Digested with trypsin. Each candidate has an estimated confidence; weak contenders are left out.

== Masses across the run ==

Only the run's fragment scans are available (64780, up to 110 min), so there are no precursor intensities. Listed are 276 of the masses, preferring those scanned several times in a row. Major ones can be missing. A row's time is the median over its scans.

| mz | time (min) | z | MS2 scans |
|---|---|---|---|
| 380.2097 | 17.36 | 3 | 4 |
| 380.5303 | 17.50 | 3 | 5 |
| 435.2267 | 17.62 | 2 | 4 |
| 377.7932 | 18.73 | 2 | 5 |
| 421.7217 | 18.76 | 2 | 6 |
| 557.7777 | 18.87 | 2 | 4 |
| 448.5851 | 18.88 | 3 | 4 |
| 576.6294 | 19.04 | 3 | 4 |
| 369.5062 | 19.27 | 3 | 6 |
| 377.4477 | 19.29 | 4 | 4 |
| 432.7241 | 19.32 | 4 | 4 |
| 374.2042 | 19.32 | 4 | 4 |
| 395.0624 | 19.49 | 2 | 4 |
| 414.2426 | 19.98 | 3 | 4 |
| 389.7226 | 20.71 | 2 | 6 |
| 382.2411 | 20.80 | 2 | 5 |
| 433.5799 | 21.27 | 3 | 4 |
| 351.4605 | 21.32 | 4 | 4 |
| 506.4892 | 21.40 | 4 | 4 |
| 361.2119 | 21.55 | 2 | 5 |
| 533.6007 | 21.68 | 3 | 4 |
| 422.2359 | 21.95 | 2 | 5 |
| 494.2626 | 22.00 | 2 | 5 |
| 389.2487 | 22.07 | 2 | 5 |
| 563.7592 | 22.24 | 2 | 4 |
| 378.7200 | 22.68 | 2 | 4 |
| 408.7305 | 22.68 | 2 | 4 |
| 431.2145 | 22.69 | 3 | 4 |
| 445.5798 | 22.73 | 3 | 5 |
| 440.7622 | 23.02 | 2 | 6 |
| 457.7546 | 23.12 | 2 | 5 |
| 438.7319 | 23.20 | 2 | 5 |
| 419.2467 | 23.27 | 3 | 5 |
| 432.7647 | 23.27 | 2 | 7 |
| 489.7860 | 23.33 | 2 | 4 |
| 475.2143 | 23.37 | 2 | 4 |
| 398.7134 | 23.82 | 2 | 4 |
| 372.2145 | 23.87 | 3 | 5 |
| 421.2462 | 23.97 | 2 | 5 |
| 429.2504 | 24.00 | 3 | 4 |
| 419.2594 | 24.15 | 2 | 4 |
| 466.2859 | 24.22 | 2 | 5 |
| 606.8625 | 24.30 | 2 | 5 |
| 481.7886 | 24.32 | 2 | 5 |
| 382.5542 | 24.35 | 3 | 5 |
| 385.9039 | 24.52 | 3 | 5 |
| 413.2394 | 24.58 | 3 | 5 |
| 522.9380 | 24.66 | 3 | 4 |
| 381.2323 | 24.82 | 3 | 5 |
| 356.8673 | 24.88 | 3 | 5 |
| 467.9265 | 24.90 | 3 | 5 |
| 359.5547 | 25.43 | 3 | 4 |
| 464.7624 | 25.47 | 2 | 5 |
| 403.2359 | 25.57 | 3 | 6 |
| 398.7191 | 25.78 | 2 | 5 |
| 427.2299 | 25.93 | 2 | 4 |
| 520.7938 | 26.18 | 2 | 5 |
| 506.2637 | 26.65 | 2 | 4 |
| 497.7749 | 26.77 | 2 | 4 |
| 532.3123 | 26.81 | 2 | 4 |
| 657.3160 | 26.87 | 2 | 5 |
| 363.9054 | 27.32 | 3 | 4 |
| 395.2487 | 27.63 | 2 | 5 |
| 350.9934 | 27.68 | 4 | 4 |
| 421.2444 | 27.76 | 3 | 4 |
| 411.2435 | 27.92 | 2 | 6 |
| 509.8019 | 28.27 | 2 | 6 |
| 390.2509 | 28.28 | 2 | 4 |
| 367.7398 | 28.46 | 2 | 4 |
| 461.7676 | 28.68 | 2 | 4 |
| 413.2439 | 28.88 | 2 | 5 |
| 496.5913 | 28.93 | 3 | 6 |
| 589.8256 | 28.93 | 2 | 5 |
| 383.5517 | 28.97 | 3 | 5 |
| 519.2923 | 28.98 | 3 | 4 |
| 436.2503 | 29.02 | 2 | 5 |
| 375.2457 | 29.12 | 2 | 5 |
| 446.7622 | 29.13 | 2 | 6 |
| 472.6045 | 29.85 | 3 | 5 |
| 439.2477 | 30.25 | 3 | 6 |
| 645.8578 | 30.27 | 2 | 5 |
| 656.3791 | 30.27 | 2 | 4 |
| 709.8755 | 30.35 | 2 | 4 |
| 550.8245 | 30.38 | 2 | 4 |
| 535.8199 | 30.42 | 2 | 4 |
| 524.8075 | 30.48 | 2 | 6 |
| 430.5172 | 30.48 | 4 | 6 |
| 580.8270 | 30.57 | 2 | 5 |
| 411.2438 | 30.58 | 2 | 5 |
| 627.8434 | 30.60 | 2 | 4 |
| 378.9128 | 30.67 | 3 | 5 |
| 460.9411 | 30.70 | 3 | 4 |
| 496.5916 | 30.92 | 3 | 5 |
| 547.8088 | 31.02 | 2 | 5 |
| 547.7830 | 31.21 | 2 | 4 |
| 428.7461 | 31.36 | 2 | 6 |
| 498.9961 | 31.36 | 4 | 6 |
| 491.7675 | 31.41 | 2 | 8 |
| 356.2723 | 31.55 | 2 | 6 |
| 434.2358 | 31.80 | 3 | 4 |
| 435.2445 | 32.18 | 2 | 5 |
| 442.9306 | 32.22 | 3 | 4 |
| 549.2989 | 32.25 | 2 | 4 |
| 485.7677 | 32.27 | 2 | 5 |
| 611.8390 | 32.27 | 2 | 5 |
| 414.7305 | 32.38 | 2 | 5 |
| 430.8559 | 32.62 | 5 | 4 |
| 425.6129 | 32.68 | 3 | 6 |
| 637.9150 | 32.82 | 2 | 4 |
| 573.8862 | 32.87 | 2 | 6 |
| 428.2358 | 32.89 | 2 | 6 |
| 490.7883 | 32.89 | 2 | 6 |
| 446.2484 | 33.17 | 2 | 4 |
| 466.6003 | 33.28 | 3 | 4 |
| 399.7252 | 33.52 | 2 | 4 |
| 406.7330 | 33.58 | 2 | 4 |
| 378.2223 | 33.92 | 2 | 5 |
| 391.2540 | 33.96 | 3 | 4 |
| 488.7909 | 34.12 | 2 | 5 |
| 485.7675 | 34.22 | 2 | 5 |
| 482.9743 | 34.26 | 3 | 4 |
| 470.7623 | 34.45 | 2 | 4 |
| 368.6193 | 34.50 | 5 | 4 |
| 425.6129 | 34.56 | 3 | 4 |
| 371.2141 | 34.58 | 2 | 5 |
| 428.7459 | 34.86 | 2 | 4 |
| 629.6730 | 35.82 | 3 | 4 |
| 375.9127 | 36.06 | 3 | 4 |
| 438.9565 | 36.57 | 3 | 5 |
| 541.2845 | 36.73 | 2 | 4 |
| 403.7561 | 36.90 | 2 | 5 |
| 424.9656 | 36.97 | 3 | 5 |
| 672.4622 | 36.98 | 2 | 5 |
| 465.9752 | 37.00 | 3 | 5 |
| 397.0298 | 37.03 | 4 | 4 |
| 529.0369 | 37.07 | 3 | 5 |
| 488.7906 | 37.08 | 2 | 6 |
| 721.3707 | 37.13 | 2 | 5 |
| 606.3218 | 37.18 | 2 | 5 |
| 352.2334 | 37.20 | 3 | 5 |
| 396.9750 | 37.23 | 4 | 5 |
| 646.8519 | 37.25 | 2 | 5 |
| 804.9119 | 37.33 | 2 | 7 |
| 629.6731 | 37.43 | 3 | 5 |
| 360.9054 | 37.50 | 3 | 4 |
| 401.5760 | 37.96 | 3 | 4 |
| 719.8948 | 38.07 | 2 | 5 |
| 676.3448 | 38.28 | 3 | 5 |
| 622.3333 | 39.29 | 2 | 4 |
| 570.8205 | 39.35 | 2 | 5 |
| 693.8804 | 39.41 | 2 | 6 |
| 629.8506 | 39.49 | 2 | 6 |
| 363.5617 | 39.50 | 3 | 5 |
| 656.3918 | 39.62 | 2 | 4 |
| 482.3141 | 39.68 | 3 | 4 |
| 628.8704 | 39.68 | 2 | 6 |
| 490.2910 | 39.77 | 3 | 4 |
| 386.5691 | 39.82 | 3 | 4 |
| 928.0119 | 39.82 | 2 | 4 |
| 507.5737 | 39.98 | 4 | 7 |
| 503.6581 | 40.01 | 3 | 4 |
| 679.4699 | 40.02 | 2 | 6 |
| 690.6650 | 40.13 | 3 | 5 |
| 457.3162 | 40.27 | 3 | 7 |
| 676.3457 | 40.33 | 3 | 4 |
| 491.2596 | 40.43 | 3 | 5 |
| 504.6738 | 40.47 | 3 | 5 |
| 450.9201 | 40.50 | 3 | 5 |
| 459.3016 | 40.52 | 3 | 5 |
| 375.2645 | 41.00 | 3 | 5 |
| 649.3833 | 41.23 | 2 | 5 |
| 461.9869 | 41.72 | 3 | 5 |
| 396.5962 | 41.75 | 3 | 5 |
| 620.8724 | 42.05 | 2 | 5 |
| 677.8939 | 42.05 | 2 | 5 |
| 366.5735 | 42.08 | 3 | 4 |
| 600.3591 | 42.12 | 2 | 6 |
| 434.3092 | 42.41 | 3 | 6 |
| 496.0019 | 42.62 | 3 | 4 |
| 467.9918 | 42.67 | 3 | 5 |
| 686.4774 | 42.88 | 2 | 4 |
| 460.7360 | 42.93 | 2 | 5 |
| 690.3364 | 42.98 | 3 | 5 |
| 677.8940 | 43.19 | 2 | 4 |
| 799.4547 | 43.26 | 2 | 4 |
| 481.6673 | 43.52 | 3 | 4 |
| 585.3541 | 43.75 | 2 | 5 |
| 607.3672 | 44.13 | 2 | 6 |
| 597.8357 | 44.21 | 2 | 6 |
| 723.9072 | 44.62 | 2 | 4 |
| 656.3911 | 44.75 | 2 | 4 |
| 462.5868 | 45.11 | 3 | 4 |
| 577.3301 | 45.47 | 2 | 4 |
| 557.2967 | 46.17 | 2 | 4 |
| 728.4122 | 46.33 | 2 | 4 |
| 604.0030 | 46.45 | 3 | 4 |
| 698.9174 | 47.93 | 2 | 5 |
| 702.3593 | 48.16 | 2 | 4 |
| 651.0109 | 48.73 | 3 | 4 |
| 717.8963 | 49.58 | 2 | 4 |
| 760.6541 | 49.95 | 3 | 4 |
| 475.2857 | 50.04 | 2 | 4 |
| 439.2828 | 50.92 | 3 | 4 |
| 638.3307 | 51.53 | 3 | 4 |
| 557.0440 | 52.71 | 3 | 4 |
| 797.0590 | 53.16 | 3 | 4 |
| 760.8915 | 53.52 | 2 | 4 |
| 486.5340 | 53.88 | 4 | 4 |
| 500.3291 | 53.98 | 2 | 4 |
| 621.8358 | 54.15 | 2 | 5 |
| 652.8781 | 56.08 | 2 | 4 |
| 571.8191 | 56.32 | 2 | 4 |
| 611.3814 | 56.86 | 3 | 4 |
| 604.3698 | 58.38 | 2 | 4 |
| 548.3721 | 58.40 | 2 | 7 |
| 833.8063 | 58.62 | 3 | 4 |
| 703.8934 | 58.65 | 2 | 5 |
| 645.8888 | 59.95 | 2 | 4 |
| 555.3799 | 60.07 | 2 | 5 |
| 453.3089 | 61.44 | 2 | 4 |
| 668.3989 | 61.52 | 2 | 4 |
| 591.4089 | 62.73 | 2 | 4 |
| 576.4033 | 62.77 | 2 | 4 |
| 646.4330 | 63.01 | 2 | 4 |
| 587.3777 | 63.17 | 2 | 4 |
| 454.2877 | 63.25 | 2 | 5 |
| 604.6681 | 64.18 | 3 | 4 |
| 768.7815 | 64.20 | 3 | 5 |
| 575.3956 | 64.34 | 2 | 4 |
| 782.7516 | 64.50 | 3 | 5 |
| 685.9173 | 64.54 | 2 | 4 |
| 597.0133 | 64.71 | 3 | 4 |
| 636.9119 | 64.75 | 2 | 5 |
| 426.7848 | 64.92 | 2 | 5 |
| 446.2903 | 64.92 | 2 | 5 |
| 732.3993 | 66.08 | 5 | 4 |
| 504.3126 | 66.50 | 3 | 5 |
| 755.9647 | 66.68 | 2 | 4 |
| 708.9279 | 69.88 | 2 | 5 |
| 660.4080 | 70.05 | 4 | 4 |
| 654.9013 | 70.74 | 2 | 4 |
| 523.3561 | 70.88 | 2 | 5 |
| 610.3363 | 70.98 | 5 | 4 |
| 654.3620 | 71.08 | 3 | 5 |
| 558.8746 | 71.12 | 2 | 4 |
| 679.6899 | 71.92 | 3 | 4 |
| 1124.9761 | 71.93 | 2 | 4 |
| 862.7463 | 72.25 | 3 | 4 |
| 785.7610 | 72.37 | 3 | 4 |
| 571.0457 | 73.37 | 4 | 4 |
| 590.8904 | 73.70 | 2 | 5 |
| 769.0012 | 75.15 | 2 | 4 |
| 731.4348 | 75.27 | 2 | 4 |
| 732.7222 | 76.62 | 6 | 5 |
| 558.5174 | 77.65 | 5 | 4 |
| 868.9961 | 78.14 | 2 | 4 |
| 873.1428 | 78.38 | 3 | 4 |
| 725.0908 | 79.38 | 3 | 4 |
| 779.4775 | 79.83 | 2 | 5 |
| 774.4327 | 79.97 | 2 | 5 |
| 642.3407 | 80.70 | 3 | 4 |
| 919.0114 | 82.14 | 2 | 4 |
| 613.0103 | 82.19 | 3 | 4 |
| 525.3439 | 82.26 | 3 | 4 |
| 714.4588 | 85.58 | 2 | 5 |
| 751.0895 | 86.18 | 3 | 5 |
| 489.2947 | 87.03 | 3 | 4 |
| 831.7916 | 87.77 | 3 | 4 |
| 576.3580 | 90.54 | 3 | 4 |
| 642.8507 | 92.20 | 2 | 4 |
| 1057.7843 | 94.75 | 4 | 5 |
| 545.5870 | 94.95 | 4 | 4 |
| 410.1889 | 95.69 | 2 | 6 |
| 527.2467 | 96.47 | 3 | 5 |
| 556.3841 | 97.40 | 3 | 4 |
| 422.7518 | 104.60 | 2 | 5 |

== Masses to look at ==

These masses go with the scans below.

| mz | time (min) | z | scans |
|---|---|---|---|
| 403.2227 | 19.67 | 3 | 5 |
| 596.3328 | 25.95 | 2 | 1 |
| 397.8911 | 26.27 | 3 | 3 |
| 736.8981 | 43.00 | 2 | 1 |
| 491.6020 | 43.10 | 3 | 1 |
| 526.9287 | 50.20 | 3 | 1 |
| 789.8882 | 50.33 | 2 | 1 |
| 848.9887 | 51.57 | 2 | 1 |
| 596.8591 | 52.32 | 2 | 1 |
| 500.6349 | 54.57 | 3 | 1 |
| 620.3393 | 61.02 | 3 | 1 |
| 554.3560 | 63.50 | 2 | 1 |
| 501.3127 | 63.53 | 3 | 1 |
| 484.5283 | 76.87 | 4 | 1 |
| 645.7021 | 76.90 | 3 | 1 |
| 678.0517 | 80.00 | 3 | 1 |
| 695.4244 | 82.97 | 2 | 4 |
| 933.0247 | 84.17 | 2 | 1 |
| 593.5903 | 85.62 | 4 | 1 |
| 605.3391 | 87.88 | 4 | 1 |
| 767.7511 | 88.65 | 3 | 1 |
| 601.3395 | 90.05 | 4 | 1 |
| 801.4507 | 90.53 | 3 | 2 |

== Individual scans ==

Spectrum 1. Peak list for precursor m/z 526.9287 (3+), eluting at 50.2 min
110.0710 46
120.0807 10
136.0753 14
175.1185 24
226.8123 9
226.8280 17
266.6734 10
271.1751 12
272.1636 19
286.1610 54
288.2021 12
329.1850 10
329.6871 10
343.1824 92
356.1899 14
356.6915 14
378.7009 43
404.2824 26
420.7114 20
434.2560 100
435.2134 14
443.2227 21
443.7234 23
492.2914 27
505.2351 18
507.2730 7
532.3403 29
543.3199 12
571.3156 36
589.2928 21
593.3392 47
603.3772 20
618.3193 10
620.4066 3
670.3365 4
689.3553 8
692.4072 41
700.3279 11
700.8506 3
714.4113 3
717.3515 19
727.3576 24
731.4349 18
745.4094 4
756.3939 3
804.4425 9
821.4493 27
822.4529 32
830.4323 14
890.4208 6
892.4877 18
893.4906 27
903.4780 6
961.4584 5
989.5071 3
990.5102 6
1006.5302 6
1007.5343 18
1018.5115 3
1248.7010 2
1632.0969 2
Top hit: [TMTpro]-DSYGYALSGGER, probable
Peak identities:
727.3576	b(4)+
175.1185	y(1)+
505.2351	y(5)+
136.0753	immonium Y
618.3193	y(6)+
689.3553	y(7)+
507.2730	b(2)+
890.4208	b(5)+
961.4584	b(6)+
670.3365	b(3)+

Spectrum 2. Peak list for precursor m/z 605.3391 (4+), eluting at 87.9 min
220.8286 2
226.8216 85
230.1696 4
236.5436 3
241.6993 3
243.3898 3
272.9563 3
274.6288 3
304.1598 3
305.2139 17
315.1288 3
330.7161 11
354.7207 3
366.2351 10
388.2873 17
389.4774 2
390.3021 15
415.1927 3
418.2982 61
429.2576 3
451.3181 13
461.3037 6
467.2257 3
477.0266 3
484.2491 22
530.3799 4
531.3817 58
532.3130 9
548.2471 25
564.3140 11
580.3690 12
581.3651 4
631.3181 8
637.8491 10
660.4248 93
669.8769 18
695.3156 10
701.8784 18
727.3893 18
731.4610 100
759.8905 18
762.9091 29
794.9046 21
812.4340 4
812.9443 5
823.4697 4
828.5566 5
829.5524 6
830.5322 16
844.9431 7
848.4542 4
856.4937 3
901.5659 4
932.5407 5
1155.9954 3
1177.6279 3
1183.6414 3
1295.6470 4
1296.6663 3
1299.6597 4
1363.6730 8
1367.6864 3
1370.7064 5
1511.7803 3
Top hit: [TMTpro]-IIEAVADQFK[TMTpro]FPM[Oxidation]ER, confident
Peak identities:
731.4610	b(4)+
660.4248	b(3)+
418.2982	b(1)+
531.3817	b(2)+
762.9091	y(10)-CH4SO++
548.2471	y(4)+
484.2491	y(4)-CH4SO+
794.9046	y(10)++
701.8784	y(8)++
669.8769	y(8)-CH4SO++
305.2139	whole tag
830.5322	b(5)+
390.3021	a(1)+
564.3140	y(6)++
637.8491	y(7)++
695.3156	y(5)+
532.3130	y(6)-CH4SO++
631.3181	y(5)-CH4SO+
901.5659	b(6)+
315.1288	ADQ internal
304.1598	y(2)+
274.6288	y(4)++

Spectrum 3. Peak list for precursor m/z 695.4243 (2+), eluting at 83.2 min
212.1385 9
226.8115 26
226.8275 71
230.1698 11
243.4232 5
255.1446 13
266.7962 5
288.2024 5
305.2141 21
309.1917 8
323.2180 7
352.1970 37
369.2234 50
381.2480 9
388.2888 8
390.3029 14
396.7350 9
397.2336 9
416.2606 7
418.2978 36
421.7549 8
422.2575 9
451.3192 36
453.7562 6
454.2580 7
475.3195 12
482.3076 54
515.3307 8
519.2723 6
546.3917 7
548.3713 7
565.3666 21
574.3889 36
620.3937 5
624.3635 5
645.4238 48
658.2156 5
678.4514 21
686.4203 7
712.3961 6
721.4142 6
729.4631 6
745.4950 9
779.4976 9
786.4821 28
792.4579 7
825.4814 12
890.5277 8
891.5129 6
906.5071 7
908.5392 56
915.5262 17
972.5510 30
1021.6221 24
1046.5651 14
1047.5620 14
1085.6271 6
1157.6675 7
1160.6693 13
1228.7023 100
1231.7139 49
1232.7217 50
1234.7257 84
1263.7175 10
Top hit: [TMTpro]-LFLTEIPPR, confident
Peak identities:
908.5392	b(5)+
482.3076	y(4)+
369.2234	y(3)+
352.1970	y(3)-NH3+
418.2978	b(1)+
972.5510	y(8)+
1021.6221	b(6)+
565.3666	b(2)+
305.2141	whole tag
678.4514	b(3)+
390.3029	a(1)+
255.1446	y(2)-NH3+
825.4814	y(7)+
779.4976	b(4)+
890.5277	b(5)-H2O+
686.4203	parent-H2O++
712.3961	y(6)+

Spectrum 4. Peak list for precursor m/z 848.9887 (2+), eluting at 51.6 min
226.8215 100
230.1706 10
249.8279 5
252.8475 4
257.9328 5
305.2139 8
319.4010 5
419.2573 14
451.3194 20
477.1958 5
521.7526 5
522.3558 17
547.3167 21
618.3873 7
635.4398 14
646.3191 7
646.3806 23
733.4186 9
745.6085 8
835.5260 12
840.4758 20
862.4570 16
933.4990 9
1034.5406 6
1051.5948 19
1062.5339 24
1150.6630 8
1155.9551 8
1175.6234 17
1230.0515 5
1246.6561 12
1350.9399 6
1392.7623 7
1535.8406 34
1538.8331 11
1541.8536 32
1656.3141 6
Top hit: [TMTpro]-NQVSEAELAK[TMTpro], confident
Peak identities:
1062.5339	b(7)+
646.3806	b(3)+
547.3167	b(2)+
451.3194	y(1)+
840.4758	parent-NH3++
1051.5948	y(7)+
1175.6234	b(8)+
522.3558	y(2)+
862.4570	b(5)+
635.4398	y(3)+
419.2573	b(1)+
1246.6561	b(9)+
835.5260	y(5)+
733.4186	b(4)+
933.4990	b(6)+
1150.6630	y(8)+
305.2139	whole tag
618.3873	a(3)+
1034.5406	a(7)+

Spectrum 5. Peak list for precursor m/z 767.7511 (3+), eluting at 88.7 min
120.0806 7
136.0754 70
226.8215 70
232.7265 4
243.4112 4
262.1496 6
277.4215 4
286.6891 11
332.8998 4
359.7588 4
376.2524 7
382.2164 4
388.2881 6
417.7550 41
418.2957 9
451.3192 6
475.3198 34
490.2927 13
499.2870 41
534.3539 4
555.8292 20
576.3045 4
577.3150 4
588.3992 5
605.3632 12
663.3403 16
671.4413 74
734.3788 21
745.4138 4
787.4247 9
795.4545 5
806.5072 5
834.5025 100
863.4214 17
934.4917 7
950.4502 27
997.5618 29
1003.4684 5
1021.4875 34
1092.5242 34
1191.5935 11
Top hit: [TMTpro]-AVPVYYLVAASEASSNLSR, confident
Peak identities:
834.5025	b(5)+
671.4413	b(4)+
136.0754	immonium Y
1092.5242	y(11)+
475.3198	b(2)+
1021.4875	y(10)+
997.5618	b(6)+
950.4502	y(9)+
734.3788	y(7)+
863.4214	y(8)+
663.3403	y(6)+
1191.5935	y(12)+
376.2524	b(1)+
262.1496	y(2)+
1003.4684	y(10)-H2O+
806.5072	a(5)+
576.3045	y(5)+

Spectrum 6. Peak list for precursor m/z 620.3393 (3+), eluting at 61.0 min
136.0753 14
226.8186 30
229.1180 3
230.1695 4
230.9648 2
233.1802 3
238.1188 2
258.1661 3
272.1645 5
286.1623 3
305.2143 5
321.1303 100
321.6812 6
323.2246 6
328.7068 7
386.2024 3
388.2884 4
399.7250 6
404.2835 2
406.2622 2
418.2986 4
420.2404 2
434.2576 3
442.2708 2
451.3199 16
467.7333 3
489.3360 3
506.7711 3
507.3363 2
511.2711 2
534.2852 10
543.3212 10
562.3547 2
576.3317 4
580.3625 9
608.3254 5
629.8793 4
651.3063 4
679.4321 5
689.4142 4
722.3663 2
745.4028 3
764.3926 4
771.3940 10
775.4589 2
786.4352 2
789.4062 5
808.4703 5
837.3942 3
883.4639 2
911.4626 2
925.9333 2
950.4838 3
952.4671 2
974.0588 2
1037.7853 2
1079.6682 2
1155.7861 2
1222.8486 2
Top hit: [TMTpro]-NDPASYVEVEK[TMTpro], confident
Peak identities:
451.3199	y(1)+
136.0753	immonium Y
771.3940	b(5)-H2O+
534.2852	b(2)+
580.3625	y(2)+
789.4062	b(5)+
808.4703	y(4)+
679.4321	y(3)+
305.2143	whole tag
952.4671	b(6)+
562.3547	y(2)-H2O+

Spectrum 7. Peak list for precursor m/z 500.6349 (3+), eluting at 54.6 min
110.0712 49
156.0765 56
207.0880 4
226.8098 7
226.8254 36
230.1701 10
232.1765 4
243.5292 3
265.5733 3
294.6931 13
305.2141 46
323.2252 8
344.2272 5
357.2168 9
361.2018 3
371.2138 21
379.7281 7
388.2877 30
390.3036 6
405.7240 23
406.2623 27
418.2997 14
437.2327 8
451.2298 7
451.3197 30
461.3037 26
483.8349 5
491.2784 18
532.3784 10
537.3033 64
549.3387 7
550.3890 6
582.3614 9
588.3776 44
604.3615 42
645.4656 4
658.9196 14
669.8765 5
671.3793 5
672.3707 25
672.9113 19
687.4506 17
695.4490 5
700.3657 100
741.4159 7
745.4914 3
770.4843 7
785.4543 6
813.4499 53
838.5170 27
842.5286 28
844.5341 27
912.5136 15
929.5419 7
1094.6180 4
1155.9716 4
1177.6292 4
Top hit: [TMTpro]-TMYIVK[TMTpro]H, confident
Peak identities:
700.3657	b(3)+
537.3033	b(2)+
156.0765	y(1)+
813.4499	b(4)+
110.0712	immonium H
305.2141	whole tag
588.3776	y(2)+
406.2623	b(1)+
672.3707	a(3)+
672.9113	b(6)++
687.4506	y(3)+
912.5136	b(5)+
294.6931	y(2)++
532.3784	VK[TMTpro] internal
785.4543	a(4)+
344.2272	y(3)++
645.4656	IVK[TMTpro] internal

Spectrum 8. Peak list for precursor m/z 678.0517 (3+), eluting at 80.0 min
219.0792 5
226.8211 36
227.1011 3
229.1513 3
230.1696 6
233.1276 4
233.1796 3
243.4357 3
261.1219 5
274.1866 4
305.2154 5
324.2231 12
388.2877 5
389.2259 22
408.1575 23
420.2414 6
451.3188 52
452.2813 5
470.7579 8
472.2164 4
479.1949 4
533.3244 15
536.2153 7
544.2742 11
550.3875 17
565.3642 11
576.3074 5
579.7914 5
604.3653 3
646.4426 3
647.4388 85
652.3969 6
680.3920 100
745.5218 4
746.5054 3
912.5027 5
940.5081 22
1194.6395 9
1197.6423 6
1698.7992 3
Top hit: [TMTpro]-DLFPYM[Oxidation]AGAVPVK[TMTpro], confident
Peak identities:
680.3920	b(3)+
647.4388	y(3)+
451.3188	y(1)+
408.1575	PYM[Oxidation] internal
940.5081	b(5)+
550.3875	y(2)+
533.3244	b(2)+
324.2231	y(3)++
536.2153	PYM[Oxidation]AG internal
420.2414	b(1)+
652.3969	a(3)+
305.2154	whole tag
261.1219	PY internal
219.0792	M[Oxidation]A internal
233.1276	PY-CO internal
479.1949	PYM[Oxidation]A internal
746.5054	y(4)+

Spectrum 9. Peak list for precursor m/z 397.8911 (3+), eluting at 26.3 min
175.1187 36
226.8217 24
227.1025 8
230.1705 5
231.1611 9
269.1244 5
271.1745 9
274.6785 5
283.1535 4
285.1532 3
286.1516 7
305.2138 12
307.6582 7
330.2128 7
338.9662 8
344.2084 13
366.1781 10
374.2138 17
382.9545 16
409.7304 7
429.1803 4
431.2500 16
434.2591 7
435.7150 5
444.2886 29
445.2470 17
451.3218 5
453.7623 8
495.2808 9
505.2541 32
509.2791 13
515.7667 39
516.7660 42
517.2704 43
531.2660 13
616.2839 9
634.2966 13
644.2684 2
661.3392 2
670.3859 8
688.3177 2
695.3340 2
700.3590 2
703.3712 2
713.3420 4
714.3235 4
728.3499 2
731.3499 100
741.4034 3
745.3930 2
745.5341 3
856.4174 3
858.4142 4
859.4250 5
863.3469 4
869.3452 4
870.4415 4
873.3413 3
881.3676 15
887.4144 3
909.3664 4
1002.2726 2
Top hit: [TMTpro]-RPEMAQR, confident
Peak identities:
731.3499	y(6)+
175.1187	y(1)+
505.2541	y(4)+
445.2470	b(5)++
374.2138	y(3)+
509.2791	b(6)++
344.2084	b(3)++
634.2966	y(5)+
305.2138	whole tag
366.1781	y(6)++
271.1745	b(2)-NH3++
231.1611	b(1)++
616.2839	y(5)-H2O+
227.1025	PE internal
670.3859	b(3)-NH3+
286.1516	y(2)-NH3+
409.7304	b(4)++
713.3420	y(6)-H2O+
429.1803	PEMA internal
714.3235	y(6)-NH3+

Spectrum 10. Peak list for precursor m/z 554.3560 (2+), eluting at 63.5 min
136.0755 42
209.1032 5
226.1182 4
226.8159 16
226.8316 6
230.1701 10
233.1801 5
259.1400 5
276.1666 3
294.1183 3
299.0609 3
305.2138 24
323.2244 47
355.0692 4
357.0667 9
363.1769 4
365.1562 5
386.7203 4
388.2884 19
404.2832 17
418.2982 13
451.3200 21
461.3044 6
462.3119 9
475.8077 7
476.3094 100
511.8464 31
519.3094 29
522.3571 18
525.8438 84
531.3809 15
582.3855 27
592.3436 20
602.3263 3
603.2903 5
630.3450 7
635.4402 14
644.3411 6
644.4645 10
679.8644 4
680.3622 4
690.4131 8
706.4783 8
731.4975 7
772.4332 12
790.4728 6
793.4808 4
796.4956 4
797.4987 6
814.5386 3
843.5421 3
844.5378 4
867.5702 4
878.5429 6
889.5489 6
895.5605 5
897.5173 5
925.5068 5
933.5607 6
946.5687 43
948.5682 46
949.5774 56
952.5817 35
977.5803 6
Top hit: [TMTpro]-LLLSTTR, probable
Peak identities:
305.2138	whole tag
531.3809	b(2)+
418.2982	b(1)+
644.4645	b(3)+
690.4131	y(6)+
731.4975	b(4)+
259.1400	y(2)-NH3+
814.5386	b(5)-H2O+
276.1666	y(2)+

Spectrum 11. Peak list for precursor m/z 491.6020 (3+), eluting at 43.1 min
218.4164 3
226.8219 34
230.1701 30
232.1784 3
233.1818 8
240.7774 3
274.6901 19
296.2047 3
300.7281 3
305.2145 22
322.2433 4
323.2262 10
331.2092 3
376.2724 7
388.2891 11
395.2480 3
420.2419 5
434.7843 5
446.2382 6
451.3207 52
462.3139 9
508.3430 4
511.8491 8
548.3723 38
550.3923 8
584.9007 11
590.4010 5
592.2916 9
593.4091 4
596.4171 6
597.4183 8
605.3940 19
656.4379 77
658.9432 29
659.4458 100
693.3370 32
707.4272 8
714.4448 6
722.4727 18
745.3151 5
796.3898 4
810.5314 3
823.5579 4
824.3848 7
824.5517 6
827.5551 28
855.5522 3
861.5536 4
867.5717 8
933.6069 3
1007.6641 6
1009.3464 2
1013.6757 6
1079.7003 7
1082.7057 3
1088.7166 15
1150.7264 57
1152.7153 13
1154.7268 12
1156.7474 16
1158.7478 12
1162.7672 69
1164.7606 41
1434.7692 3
Top hit: [TMTpro]-DDGTMTPK[TMTpro], confident
Peak identities:
451.3207	y(1)+
548.3723	y(2)+
693.3370	b(4)+
305.2145	whole tag
274.6901	y(2)++
592.2916	b(3)+
824.3848	b(5)+
420.2419	b(1)+
796.3898	a(5)+

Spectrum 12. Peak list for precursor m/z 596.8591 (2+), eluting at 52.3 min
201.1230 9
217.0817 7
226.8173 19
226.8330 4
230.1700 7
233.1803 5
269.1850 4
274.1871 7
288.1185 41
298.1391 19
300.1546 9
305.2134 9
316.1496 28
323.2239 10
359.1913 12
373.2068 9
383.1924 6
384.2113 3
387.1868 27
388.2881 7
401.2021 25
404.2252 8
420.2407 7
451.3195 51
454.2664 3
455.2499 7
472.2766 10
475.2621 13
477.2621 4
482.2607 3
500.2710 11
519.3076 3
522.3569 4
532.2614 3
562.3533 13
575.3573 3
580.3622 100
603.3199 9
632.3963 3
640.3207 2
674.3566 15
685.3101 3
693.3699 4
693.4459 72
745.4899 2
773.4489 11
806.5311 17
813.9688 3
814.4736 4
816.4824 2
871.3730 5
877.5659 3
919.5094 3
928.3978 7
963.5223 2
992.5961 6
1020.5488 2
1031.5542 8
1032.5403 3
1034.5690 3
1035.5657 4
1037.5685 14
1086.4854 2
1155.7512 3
Top hit: VTDALIEK[TMTpro], confident
Peak identities:
580.3622	y(2)+
693.4459	y(3)+
451.3195	y(1)+
288.1185	TDA internal
316.1496	b(3)+
387.1868	b(4)+
401.2021	TDAL internal
298.1391	b(3)-H2O+
806.5311	y(4)+
562.3533	y(2)-H2O+
359.1913	a(4)+
500.2710	b(5)+
472.2766	a(5)+
300.1546	DAL internal
305.2134	whole tag
201.1230	b(2)+
217.0817	TD internal
992.5961	y(6)+
877.5659	y(5)+
482.2607	b(5)-H2O+

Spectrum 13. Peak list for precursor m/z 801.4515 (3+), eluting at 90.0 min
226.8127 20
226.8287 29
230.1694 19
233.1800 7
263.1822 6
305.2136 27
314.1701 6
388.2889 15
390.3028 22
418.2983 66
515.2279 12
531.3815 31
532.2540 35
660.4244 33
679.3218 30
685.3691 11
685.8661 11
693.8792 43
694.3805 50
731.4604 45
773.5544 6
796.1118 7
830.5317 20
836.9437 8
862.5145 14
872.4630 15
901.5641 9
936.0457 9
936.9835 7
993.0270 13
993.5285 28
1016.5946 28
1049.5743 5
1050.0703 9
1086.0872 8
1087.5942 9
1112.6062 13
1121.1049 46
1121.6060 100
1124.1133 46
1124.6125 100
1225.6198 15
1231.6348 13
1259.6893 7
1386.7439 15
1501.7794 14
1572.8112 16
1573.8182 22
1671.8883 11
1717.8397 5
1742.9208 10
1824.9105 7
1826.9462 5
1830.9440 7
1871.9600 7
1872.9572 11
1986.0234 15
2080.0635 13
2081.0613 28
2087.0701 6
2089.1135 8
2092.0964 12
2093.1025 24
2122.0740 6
Against scan 2, the neutral mass is about 15.99 Da lighter. Shared peaks include scan 2's b(1)+, b(2)+, b(3)+, b(4)+, b(5)+ and b(6)+. Shifted by that mass, divided by the ion's charge: scan 2's y(4)+ to 532.2540, y(5)+ to 679.3218, y(8)++ to 693.8792.
Top hit: [TMTpro]-IIEAVADQFK[TMTpro]FPMER, confident
Peak identities:
418.2983	b(1)+
694.3805	y(8)++ iso1
731.4604	b(4)+
693.8792	y(8)++
532.2540	y(4)+
660.4244	b(3)+
531.3815	b(2)+
679.3218	y(5)+
1016.5946	b(7)+
993.5285	y(14)++ iso1
305.2136	whole tag
390.3028	a(1)+
1573.8182	y(10)+ iso1
830.5317	b(5)+
1572.8112	y(10)+
1386.7439	y(8)+
862.5145	b(10)++
1501.7794	y(9)+
993.0270	y(14)++
515.2279	y(4)-NH3+
1671.8883	y(11)+
685.8661	y(8)-NH3++ iso1
1872.9572	y(13)+ iso1
685.3691	y(8)-NH3++
1742.9208	y(12)+
901.5641	b(6)+
936.0457	b(11)++
1871.9600	y(13)+
314.1701	IEA internal

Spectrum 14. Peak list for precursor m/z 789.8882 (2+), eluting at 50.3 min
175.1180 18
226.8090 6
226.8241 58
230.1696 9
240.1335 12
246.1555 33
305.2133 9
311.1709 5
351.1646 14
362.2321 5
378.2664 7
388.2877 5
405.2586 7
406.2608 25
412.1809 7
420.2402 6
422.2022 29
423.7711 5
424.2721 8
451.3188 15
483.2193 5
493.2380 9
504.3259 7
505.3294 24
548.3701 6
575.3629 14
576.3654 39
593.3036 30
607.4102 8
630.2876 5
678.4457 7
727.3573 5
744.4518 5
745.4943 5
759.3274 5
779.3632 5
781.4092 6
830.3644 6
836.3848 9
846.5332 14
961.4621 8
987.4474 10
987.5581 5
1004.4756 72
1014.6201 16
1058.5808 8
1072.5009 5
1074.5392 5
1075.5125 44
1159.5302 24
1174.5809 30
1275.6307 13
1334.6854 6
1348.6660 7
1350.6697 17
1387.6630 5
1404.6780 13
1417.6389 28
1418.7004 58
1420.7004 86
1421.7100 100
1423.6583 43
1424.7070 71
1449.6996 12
Same neutral mass as scan 1, at another charge and at about the same time. Recurring here: scan 1's b(4)+, b(6)+ and y(1)+.
Top hit: [TMTpro]-DSYGYALSGGER, probable
Peak identities:
1159.5302	y(11)+
175.1180	y(1)+
1275.6307	b(10)+
1404.6780	b(11)+
305.2133	whole tag
961.4621	b(6)+
420.2402	b(1)+
1072.5009	y(10)+
1074.5392	b(7)+
727.3573	b(4)+

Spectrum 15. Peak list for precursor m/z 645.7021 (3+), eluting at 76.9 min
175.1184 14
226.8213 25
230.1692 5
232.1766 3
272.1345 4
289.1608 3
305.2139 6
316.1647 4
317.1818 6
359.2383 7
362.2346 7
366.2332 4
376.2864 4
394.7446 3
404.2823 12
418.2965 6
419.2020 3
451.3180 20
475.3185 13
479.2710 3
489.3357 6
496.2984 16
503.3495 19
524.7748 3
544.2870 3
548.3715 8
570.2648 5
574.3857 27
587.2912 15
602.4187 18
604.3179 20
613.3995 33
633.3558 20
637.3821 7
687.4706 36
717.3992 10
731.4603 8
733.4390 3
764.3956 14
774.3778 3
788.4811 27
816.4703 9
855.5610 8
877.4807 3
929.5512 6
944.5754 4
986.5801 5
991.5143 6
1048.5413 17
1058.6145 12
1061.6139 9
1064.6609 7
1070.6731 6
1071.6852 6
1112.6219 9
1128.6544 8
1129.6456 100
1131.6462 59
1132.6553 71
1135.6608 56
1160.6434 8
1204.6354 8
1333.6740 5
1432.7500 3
Top hit: [TMTpro]-VVVEGVGNLMHHIAR, confident
Peak identities:
788.4811	b(5)+
633.3558	y(5)+
503.3495	b(2)+
602.4187	b(3)+
1048.5413	y(9)+
496.2984	y(4)+
764.3956	y(6)+
175.1184	y(1)+
404.2823	b(1)+
1058.6145	b(8)+
731.4603	b(4)+
1204.6354	y(11)+
359.2383	y(3)+
317.1818	y(5)++
305.2139	whole tag
991.5143	y(8)+
1333.6740	y(12)+
944.5754	b(7)+
376.2864	a(1)+
877.4807	y(7)+
1432.7500	y(13)+
479.2710	y(4)-NH3+
524.7748	y(9)++
Probably co-isolated: [TMTpro]-GLVIPAFNR [z=2] - y(2)+ 289.1608, b(2)+ 475.3185, b(3)+ 574.3857, y(5)+ 604.3179, b(4)+ 687.4706, y(6)+ 717.3992, y(7)+ 816.4703, b(6)+ 855.5610, y(8)+ 929.5512

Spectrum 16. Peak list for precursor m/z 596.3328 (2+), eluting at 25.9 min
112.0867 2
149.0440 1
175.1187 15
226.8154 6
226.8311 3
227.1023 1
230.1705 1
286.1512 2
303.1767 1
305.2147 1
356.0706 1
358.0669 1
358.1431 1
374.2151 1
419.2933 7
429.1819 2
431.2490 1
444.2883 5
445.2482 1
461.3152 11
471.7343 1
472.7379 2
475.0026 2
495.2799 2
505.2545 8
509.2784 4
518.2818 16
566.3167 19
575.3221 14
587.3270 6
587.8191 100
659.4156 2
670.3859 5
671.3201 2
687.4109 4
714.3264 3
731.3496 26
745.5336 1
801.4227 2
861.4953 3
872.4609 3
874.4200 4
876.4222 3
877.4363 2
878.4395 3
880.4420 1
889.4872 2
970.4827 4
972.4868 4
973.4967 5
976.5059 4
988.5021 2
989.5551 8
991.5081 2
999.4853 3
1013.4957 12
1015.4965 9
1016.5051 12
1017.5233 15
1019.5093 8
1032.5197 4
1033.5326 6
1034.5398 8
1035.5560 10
The same neutral mass as scan 9, in a different charge state and at about the same time. Shared peaks include scan 9's b(5)++, b(6)++, y(1)+, y(3)+, y(4)+ and y(6)+.
Top hit: [TMTpro]-RPEMAQR, confident
Peak identities:
587.8191	parent-NH3++
731.3496	y(6)+
175.1187	y(1)+
461.3152	b(1)+
505.2545	y(4)+
587.3270	parent-H2O++
670.3859	b(3)-NH3+
687.4109	b(3)+
509.2784	b(6)++
872.4609	b(5)-NH3+
714.3264	y(6)-NH3+
861.4953	a(5)+
889.4872	b(5)+
801.4227	b(4)-NH3+
112.0867	immonium R-NH3
659.4156	a(3)+
286.1512	y(2)-NH3+
429.1819	PEMA internal
445.2482	b(5)++
374.2151	y(3)+
227.1023	PE internal
358.1431	PEM internal
305.2147	whole tag
303.1767	y(2)+

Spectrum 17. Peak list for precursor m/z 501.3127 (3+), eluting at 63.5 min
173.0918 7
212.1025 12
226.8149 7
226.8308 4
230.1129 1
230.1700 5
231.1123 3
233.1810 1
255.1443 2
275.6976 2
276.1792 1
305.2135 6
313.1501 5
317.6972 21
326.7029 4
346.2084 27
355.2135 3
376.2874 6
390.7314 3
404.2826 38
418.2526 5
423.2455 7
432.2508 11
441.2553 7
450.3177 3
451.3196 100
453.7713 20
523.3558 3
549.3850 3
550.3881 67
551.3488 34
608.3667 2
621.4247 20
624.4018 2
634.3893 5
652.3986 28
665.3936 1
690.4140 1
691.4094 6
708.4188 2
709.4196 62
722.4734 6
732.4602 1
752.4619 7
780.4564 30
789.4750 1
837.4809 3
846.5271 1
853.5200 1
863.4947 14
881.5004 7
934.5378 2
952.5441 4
Top hit: [TMTpro]-VFTGATAVK[TMTpro], confident
Peak identities:
451.3196	y(1)+
550.3881	y(2)+
709.4196	b(4)+
404.2826	b(1)+
551.3488	b(2)+
780.4564	b(5)+
652.3986	b(3)+
621.4247	y(3)+
863.4947	b(6)-H2O+
212.1025	TGA-H2O internal
752.4619	a(5)+
881.5004	b(6)+
173.0918	AT internal
305.2135	whole tag
376.2874	a(1)+
722.4734	y(4)+
691.4094	b(4)-H2O+
634.3893	b(3)-H2O+
952.5441	b(7)+
523.3558	a(2)+
624.4018	a(3)+
934.5378	b(7)-H2O+
275.6976	y(2)++
230.1129	TGA internal

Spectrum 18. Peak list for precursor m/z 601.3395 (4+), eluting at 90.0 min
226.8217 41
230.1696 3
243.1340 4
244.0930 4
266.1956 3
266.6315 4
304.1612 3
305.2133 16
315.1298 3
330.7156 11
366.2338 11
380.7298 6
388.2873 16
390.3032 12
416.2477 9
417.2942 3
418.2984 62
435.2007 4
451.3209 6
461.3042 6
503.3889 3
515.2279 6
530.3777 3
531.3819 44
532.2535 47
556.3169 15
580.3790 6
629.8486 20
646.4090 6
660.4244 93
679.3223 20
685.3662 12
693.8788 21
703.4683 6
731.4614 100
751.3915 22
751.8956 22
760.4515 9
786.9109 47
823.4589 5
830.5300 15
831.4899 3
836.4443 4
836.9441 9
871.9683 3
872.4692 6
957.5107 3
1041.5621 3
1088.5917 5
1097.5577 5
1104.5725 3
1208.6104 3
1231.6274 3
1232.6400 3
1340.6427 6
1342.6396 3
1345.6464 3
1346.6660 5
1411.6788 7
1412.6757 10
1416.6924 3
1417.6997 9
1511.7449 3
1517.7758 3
Same neutral mass as scan 13, in a different charge state and at about the same time. The peaks in common include scan 13's b(1)+, b(2)+, b(3)+, b(4)+, b(5)+, y(4)+, y(5)+ and y(8)++.
Top hit: [TMTpro]-IIEAVADQFK[TMTpro]FPMER, confident
Peak identities:
731.4614	b(4)+
660.4244	b(3)+
418.2984	b(1)+
532.2535	y(4)+
786.9109	y(10)++
531.3819	b(2)+
751.8956	y(9)++ iso1
751.3915	y(9)++
693.8788	y(8)++
679.3223	y(5)+
629.8486	y(7)++
305.2133	whole tag
556.3169	y(6)++
830.5300	b(5)+
390.3032	a(1)+
685.3662	y(8)-NH3++
580.3790	FK[TMTpro] internal
703.4683	a(4)+
515.2279	y(4)-NH3+
823.4589	DQFK[TMTpro] internal
836.4443	y(11)++
435.2007	y(3)+
244.0930	DQ internal
243.1340	IE internal
266.6315	y(4)++
304.1612	y(2)+
315.1298	ADQ internal
503.3889	a(2)+
871.9683	y(12)++

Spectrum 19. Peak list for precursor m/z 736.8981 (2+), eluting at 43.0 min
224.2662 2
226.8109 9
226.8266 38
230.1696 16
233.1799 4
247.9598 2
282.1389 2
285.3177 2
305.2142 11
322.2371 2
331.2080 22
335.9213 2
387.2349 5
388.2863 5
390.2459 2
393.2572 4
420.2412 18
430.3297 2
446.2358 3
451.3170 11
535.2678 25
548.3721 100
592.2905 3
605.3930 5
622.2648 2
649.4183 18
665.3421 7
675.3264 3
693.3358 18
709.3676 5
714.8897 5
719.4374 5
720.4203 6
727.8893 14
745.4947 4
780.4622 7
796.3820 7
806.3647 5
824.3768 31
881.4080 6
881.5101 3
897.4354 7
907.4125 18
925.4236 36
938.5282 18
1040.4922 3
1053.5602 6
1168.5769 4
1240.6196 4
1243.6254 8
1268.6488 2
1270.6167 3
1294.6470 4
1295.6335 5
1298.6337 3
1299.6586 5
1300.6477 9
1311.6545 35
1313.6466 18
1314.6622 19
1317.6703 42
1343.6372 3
Same neutral mass as scan 11, in a different charge state and at about the same time. Shared peaks include scan 11's b(1)+, b(3)+, b(4)+, b(5)+, y(1)+ and y(2)+.
Top hit: [TMTpro]-DDGTMTPK[TMTpro], confident
Peak identities:
548.3721	y(2)+
925.4236	b(6)+
824.3768	b(5)+
535.2678	b(2)+
907.4125	b(6)-H2O+
693.3358	b(4)+
938.5282	y(6)+
649.4183	y(3)+
420.2412	b(1)+
727.8893	parent-H2O++
305.2142	whole tag
451.3170	y(1)+
897.4354	a(6)+
665.3421	a(4)+
780.4622	y(4)+
796.3820	a(5)+
1053.5602	y(7)+
806.3647	b(5)-H2O+
881.5101	y(5)+
592.2905	b(3)+
675.3264	b(4)-H2O+

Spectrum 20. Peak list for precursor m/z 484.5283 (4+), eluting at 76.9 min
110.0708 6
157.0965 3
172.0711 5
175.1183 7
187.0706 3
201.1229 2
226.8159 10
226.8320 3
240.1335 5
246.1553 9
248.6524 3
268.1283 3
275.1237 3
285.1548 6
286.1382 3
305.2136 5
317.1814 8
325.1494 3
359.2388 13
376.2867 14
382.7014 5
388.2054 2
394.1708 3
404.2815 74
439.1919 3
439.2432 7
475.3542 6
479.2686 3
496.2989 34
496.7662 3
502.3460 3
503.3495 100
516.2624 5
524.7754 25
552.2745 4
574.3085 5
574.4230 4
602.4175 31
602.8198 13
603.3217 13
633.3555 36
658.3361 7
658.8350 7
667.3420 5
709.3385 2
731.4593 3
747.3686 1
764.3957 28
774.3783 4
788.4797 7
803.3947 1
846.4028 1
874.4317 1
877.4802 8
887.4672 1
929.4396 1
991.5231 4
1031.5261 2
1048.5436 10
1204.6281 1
The same neutral mass as scan 15, in a different charge state and at about the same time. The peaks in common include scan 15's y(5)+, y(5)++, y(6)+, y(7)+, y(8)+, y(9)+, y(9)++ and y(11)+.
Top hit: [TMTpro]-VVVEGVGNLMHHIAR, confident
Peak identities:
503.3495	b(2)+
404.2815	b(1)+
633.3555	y(5)+
496.2989	y(4)+
602.4175	b(3)+
764.3957	y(6)+
524.7754	y(9)++
376.2867	a(1)+
603.3217	y(11)++ iso1
602.8198	y(11)++
359.2388	y(3)+
1048.5436	y(9)+
246.1553	y(2)+
877.4802	y(7)+
317.1814	y(5)++
175.1183	y(1)+
788.4797	b(5)+
658.8350	y(12)-H2O++ iso1
439.2432	y(7)++
658.3361	y(12)-H2O++
475.3542	a(2)+
110.0708	immonium H
285.1548	GNL internal
382.7014	y(6)++
305.2136	whole tag
667.3420	y(12)++
516.2624	y(9)-NH3++
574.3085	y(10)++
172.0711	GN internal
991.5231	y(8)+
574.4230	a(3)+
268.1283	VEG-H2O internal
157.0965	GV internal
479.2686	y(4)-NH3+
731.4593	b(4)+
286.1382	VEG internal
187.0706	EG internal
275.1237	HH internal
248.6524	y(4)++
388.2054	HHI internal
1031.5261	y(9)-NH3+
747.3686	y(6)-NH3+
1204.6281	y(11)+

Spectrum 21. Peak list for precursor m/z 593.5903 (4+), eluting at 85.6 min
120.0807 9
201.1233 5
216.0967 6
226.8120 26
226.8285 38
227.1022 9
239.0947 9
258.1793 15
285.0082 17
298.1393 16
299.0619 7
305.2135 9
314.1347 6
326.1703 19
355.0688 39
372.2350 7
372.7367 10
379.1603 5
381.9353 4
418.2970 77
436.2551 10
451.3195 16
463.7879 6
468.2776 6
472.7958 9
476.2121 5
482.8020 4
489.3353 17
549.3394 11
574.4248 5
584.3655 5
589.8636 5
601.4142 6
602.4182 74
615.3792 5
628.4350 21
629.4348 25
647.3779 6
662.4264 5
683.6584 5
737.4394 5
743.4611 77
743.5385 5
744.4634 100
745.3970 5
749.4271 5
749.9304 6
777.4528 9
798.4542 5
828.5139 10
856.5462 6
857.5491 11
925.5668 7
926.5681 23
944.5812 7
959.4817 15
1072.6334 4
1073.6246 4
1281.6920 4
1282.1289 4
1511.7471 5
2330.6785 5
Top hit: [TMTpro]-MILDPGFDLTLRPM[Oxidation]K[TMTpro], probable
Peak identities:
451.3195	y(1)+
549.3394	b(2)+
436.2551	b(1)+
305.2135	whole tag
120.0807	immonium F
777.4528	b(4)+
749.9304	y(10)++ iso1
647.3779	y(8)++
589.8636	y(7)++
615.3792	y(8)-CH4SO++
749.4271	y(10)++
662.4264	b(3)+
482.8020	y(5)++

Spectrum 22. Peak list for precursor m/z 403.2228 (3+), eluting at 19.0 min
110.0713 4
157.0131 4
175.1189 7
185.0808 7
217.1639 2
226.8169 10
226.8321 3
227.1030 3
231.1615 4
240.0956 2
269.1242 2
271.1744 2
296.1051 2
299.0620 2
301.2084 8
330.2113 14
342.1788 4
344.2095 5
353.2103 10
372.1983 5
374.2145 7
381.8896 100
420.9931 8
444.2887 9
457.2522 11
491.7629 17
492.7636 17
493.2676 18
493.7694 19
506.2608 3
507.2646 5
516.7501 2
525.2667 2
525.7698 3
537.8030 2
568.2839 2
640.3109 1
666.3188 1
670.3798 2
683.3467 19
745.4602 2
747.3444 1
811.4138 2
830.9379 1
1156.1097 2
Against scan 9, this peptide measures about 16.00 Da heavier. Shared peaks include scan 9's b(1)++, b(3)++, y(1)+ and y(3)+. Moved by the same mass: that scan's y(6)+ to 747.3444.
Top hit: [TMTpro]-RPEM[Oxidation]AQR, probable
Peak identities:
381.8896	parent-CH4SO+++
683.3467	y(6)-CH4SO+
457.2522	y(4)-CH4SO+
175.1189	y(1)+
374.2145	y(3)+
344.2095	b(3)++
231.1615	b(1)++
271.1744	b(2)-NH3++
670.3798	b(3)-NH3+
747.3444	y(6)+

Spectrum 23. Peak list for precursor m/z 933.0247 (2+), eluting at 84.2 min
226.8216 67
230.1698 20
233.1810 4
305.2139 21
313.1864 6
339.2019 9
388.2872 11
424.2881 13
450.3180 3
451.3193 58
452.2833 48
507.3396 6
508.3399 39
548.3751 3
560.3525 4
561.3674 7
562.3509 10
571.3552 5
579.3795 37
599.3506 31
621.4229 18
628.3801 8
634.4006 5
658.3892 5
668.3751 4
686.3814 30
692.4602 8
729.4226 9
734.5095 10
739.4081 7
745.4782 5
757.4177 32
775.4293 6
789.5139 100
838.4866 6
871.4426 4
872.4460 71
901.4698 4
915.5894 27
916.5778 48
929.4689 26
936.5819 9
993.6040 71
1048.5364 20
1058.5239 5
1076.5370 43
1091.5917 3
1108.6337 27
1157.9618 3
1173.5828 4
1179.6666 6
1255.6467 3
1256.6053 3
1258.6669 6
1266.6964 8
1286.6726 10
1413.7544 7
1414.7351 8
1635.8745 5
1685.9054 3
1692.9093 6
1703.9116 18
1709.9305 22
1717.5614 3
Top hit: [TMTpro]-FFSAN[Deamidated]GFPIQK[TMTpro], confident
Peak identities:
789.5139	y(4)+
872.4460	b(5)+
993.6040	y(6)+
451.3193	y(1)+
452.2833	b(1)+
1076.5370	b(7)+
579.3795	y(2)+
757.4177	b(4)+
599.3506	b(2)+
686.3814	b(3)+
1108.6337	y(7)+
929.4689	b(6)+
305.2139	whole tag
1048.5364	a(7)+
424.2881	a(1)+
1286.6726	b(9)+
562.3509	y(2)-NH3+
936.5819	y(5)+
729.4226	a(4)+
339.2019	PIQ internal
1414.7351	b(10)+
1266.6964	y(9)+
692.4602	y(3)+
739.4081	b(4)-H2O+
1413.7544	y(10)+
561.3674	y(2)-H2O+
1179.6666	y(8)+
571.3552	a(2)+
658.3892	a(3)+
1058.5239	b(7)-H2O+
1173.5828	b(8)+
901.4698	a(6)+
668.3751	b(3)-H2O+

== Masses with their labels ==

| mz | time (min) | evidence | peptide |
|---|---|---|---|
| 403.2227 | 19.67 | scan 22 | [TMTpro]-RPEM[Oxidation]AQR |
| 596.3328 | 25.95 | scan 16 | [TMTpro]-RPEMAQR |
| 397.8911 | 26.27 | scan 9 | [TMTpro]-RPEMAQR |
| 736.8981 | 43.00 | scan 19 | [TMTpro]-DDGTMTPK[TMTpro] |
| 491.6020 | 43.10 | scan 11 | [TMTpro]-DDGTMTPK[TMTpro] |
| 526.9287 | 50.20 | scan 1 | [TMTpro]-DSYGYALSGGER |
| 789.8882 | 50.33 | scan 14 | [TMTpro]-DSYGYALSGGER |
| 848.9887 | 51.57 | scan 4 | [TMTpro]-NQVSEAELAK[TMTpro] |
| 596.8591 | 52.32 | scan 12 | VTDALIEK[TMTpro] |
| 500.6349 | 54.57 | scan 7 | [TMTpro]-TMYIVK[TMTpro]H |
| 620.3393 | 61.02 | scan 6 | [TMTpro]-NDPASYVEVEK[TMTpro] |
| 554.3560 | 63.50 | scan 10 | [TMTpro]-LLLSTTR |
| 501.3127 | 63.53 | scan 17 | [TMTpro]-VFTGATAVK[TMTpro] |
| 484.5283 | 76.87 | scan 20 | [TMTpro]-VVVEGVGNLMHHIAR |
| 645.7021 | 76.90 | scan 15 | [TMTpro]-VVVEGVGNLMHHIAR |
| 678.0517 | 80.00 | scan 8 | [TMTpro]-DLFPYM[Oxidation]AGAVPVK[TMTpro] |
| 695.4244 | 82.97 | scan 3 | [TMTpro]-LFLTEIPPR |
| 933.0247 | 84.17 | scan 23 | [TMTpro]-FFSAN[Deamidated]GFPIQK[TMTpro] |
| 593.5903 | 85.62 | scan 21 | [TMTpro]-MILDPGFDLTLRPM[Oxidation]K[TMTpro] |
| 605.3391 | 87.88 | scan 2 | [TMTpro]-IIEAVADQFK[TMTpro]FPM[Oxidation]ER |
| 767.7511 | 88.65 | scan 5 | [TMTpro]-AVPVYYLVAASEASSNLSR |
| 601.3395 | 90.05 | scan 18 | [TMTpro]-IIEAVADQFK[TMTpro]FPMER |
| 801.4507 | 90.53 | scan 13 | [TMTpro]-IIEAVADQFK[TMTpro]FPMER |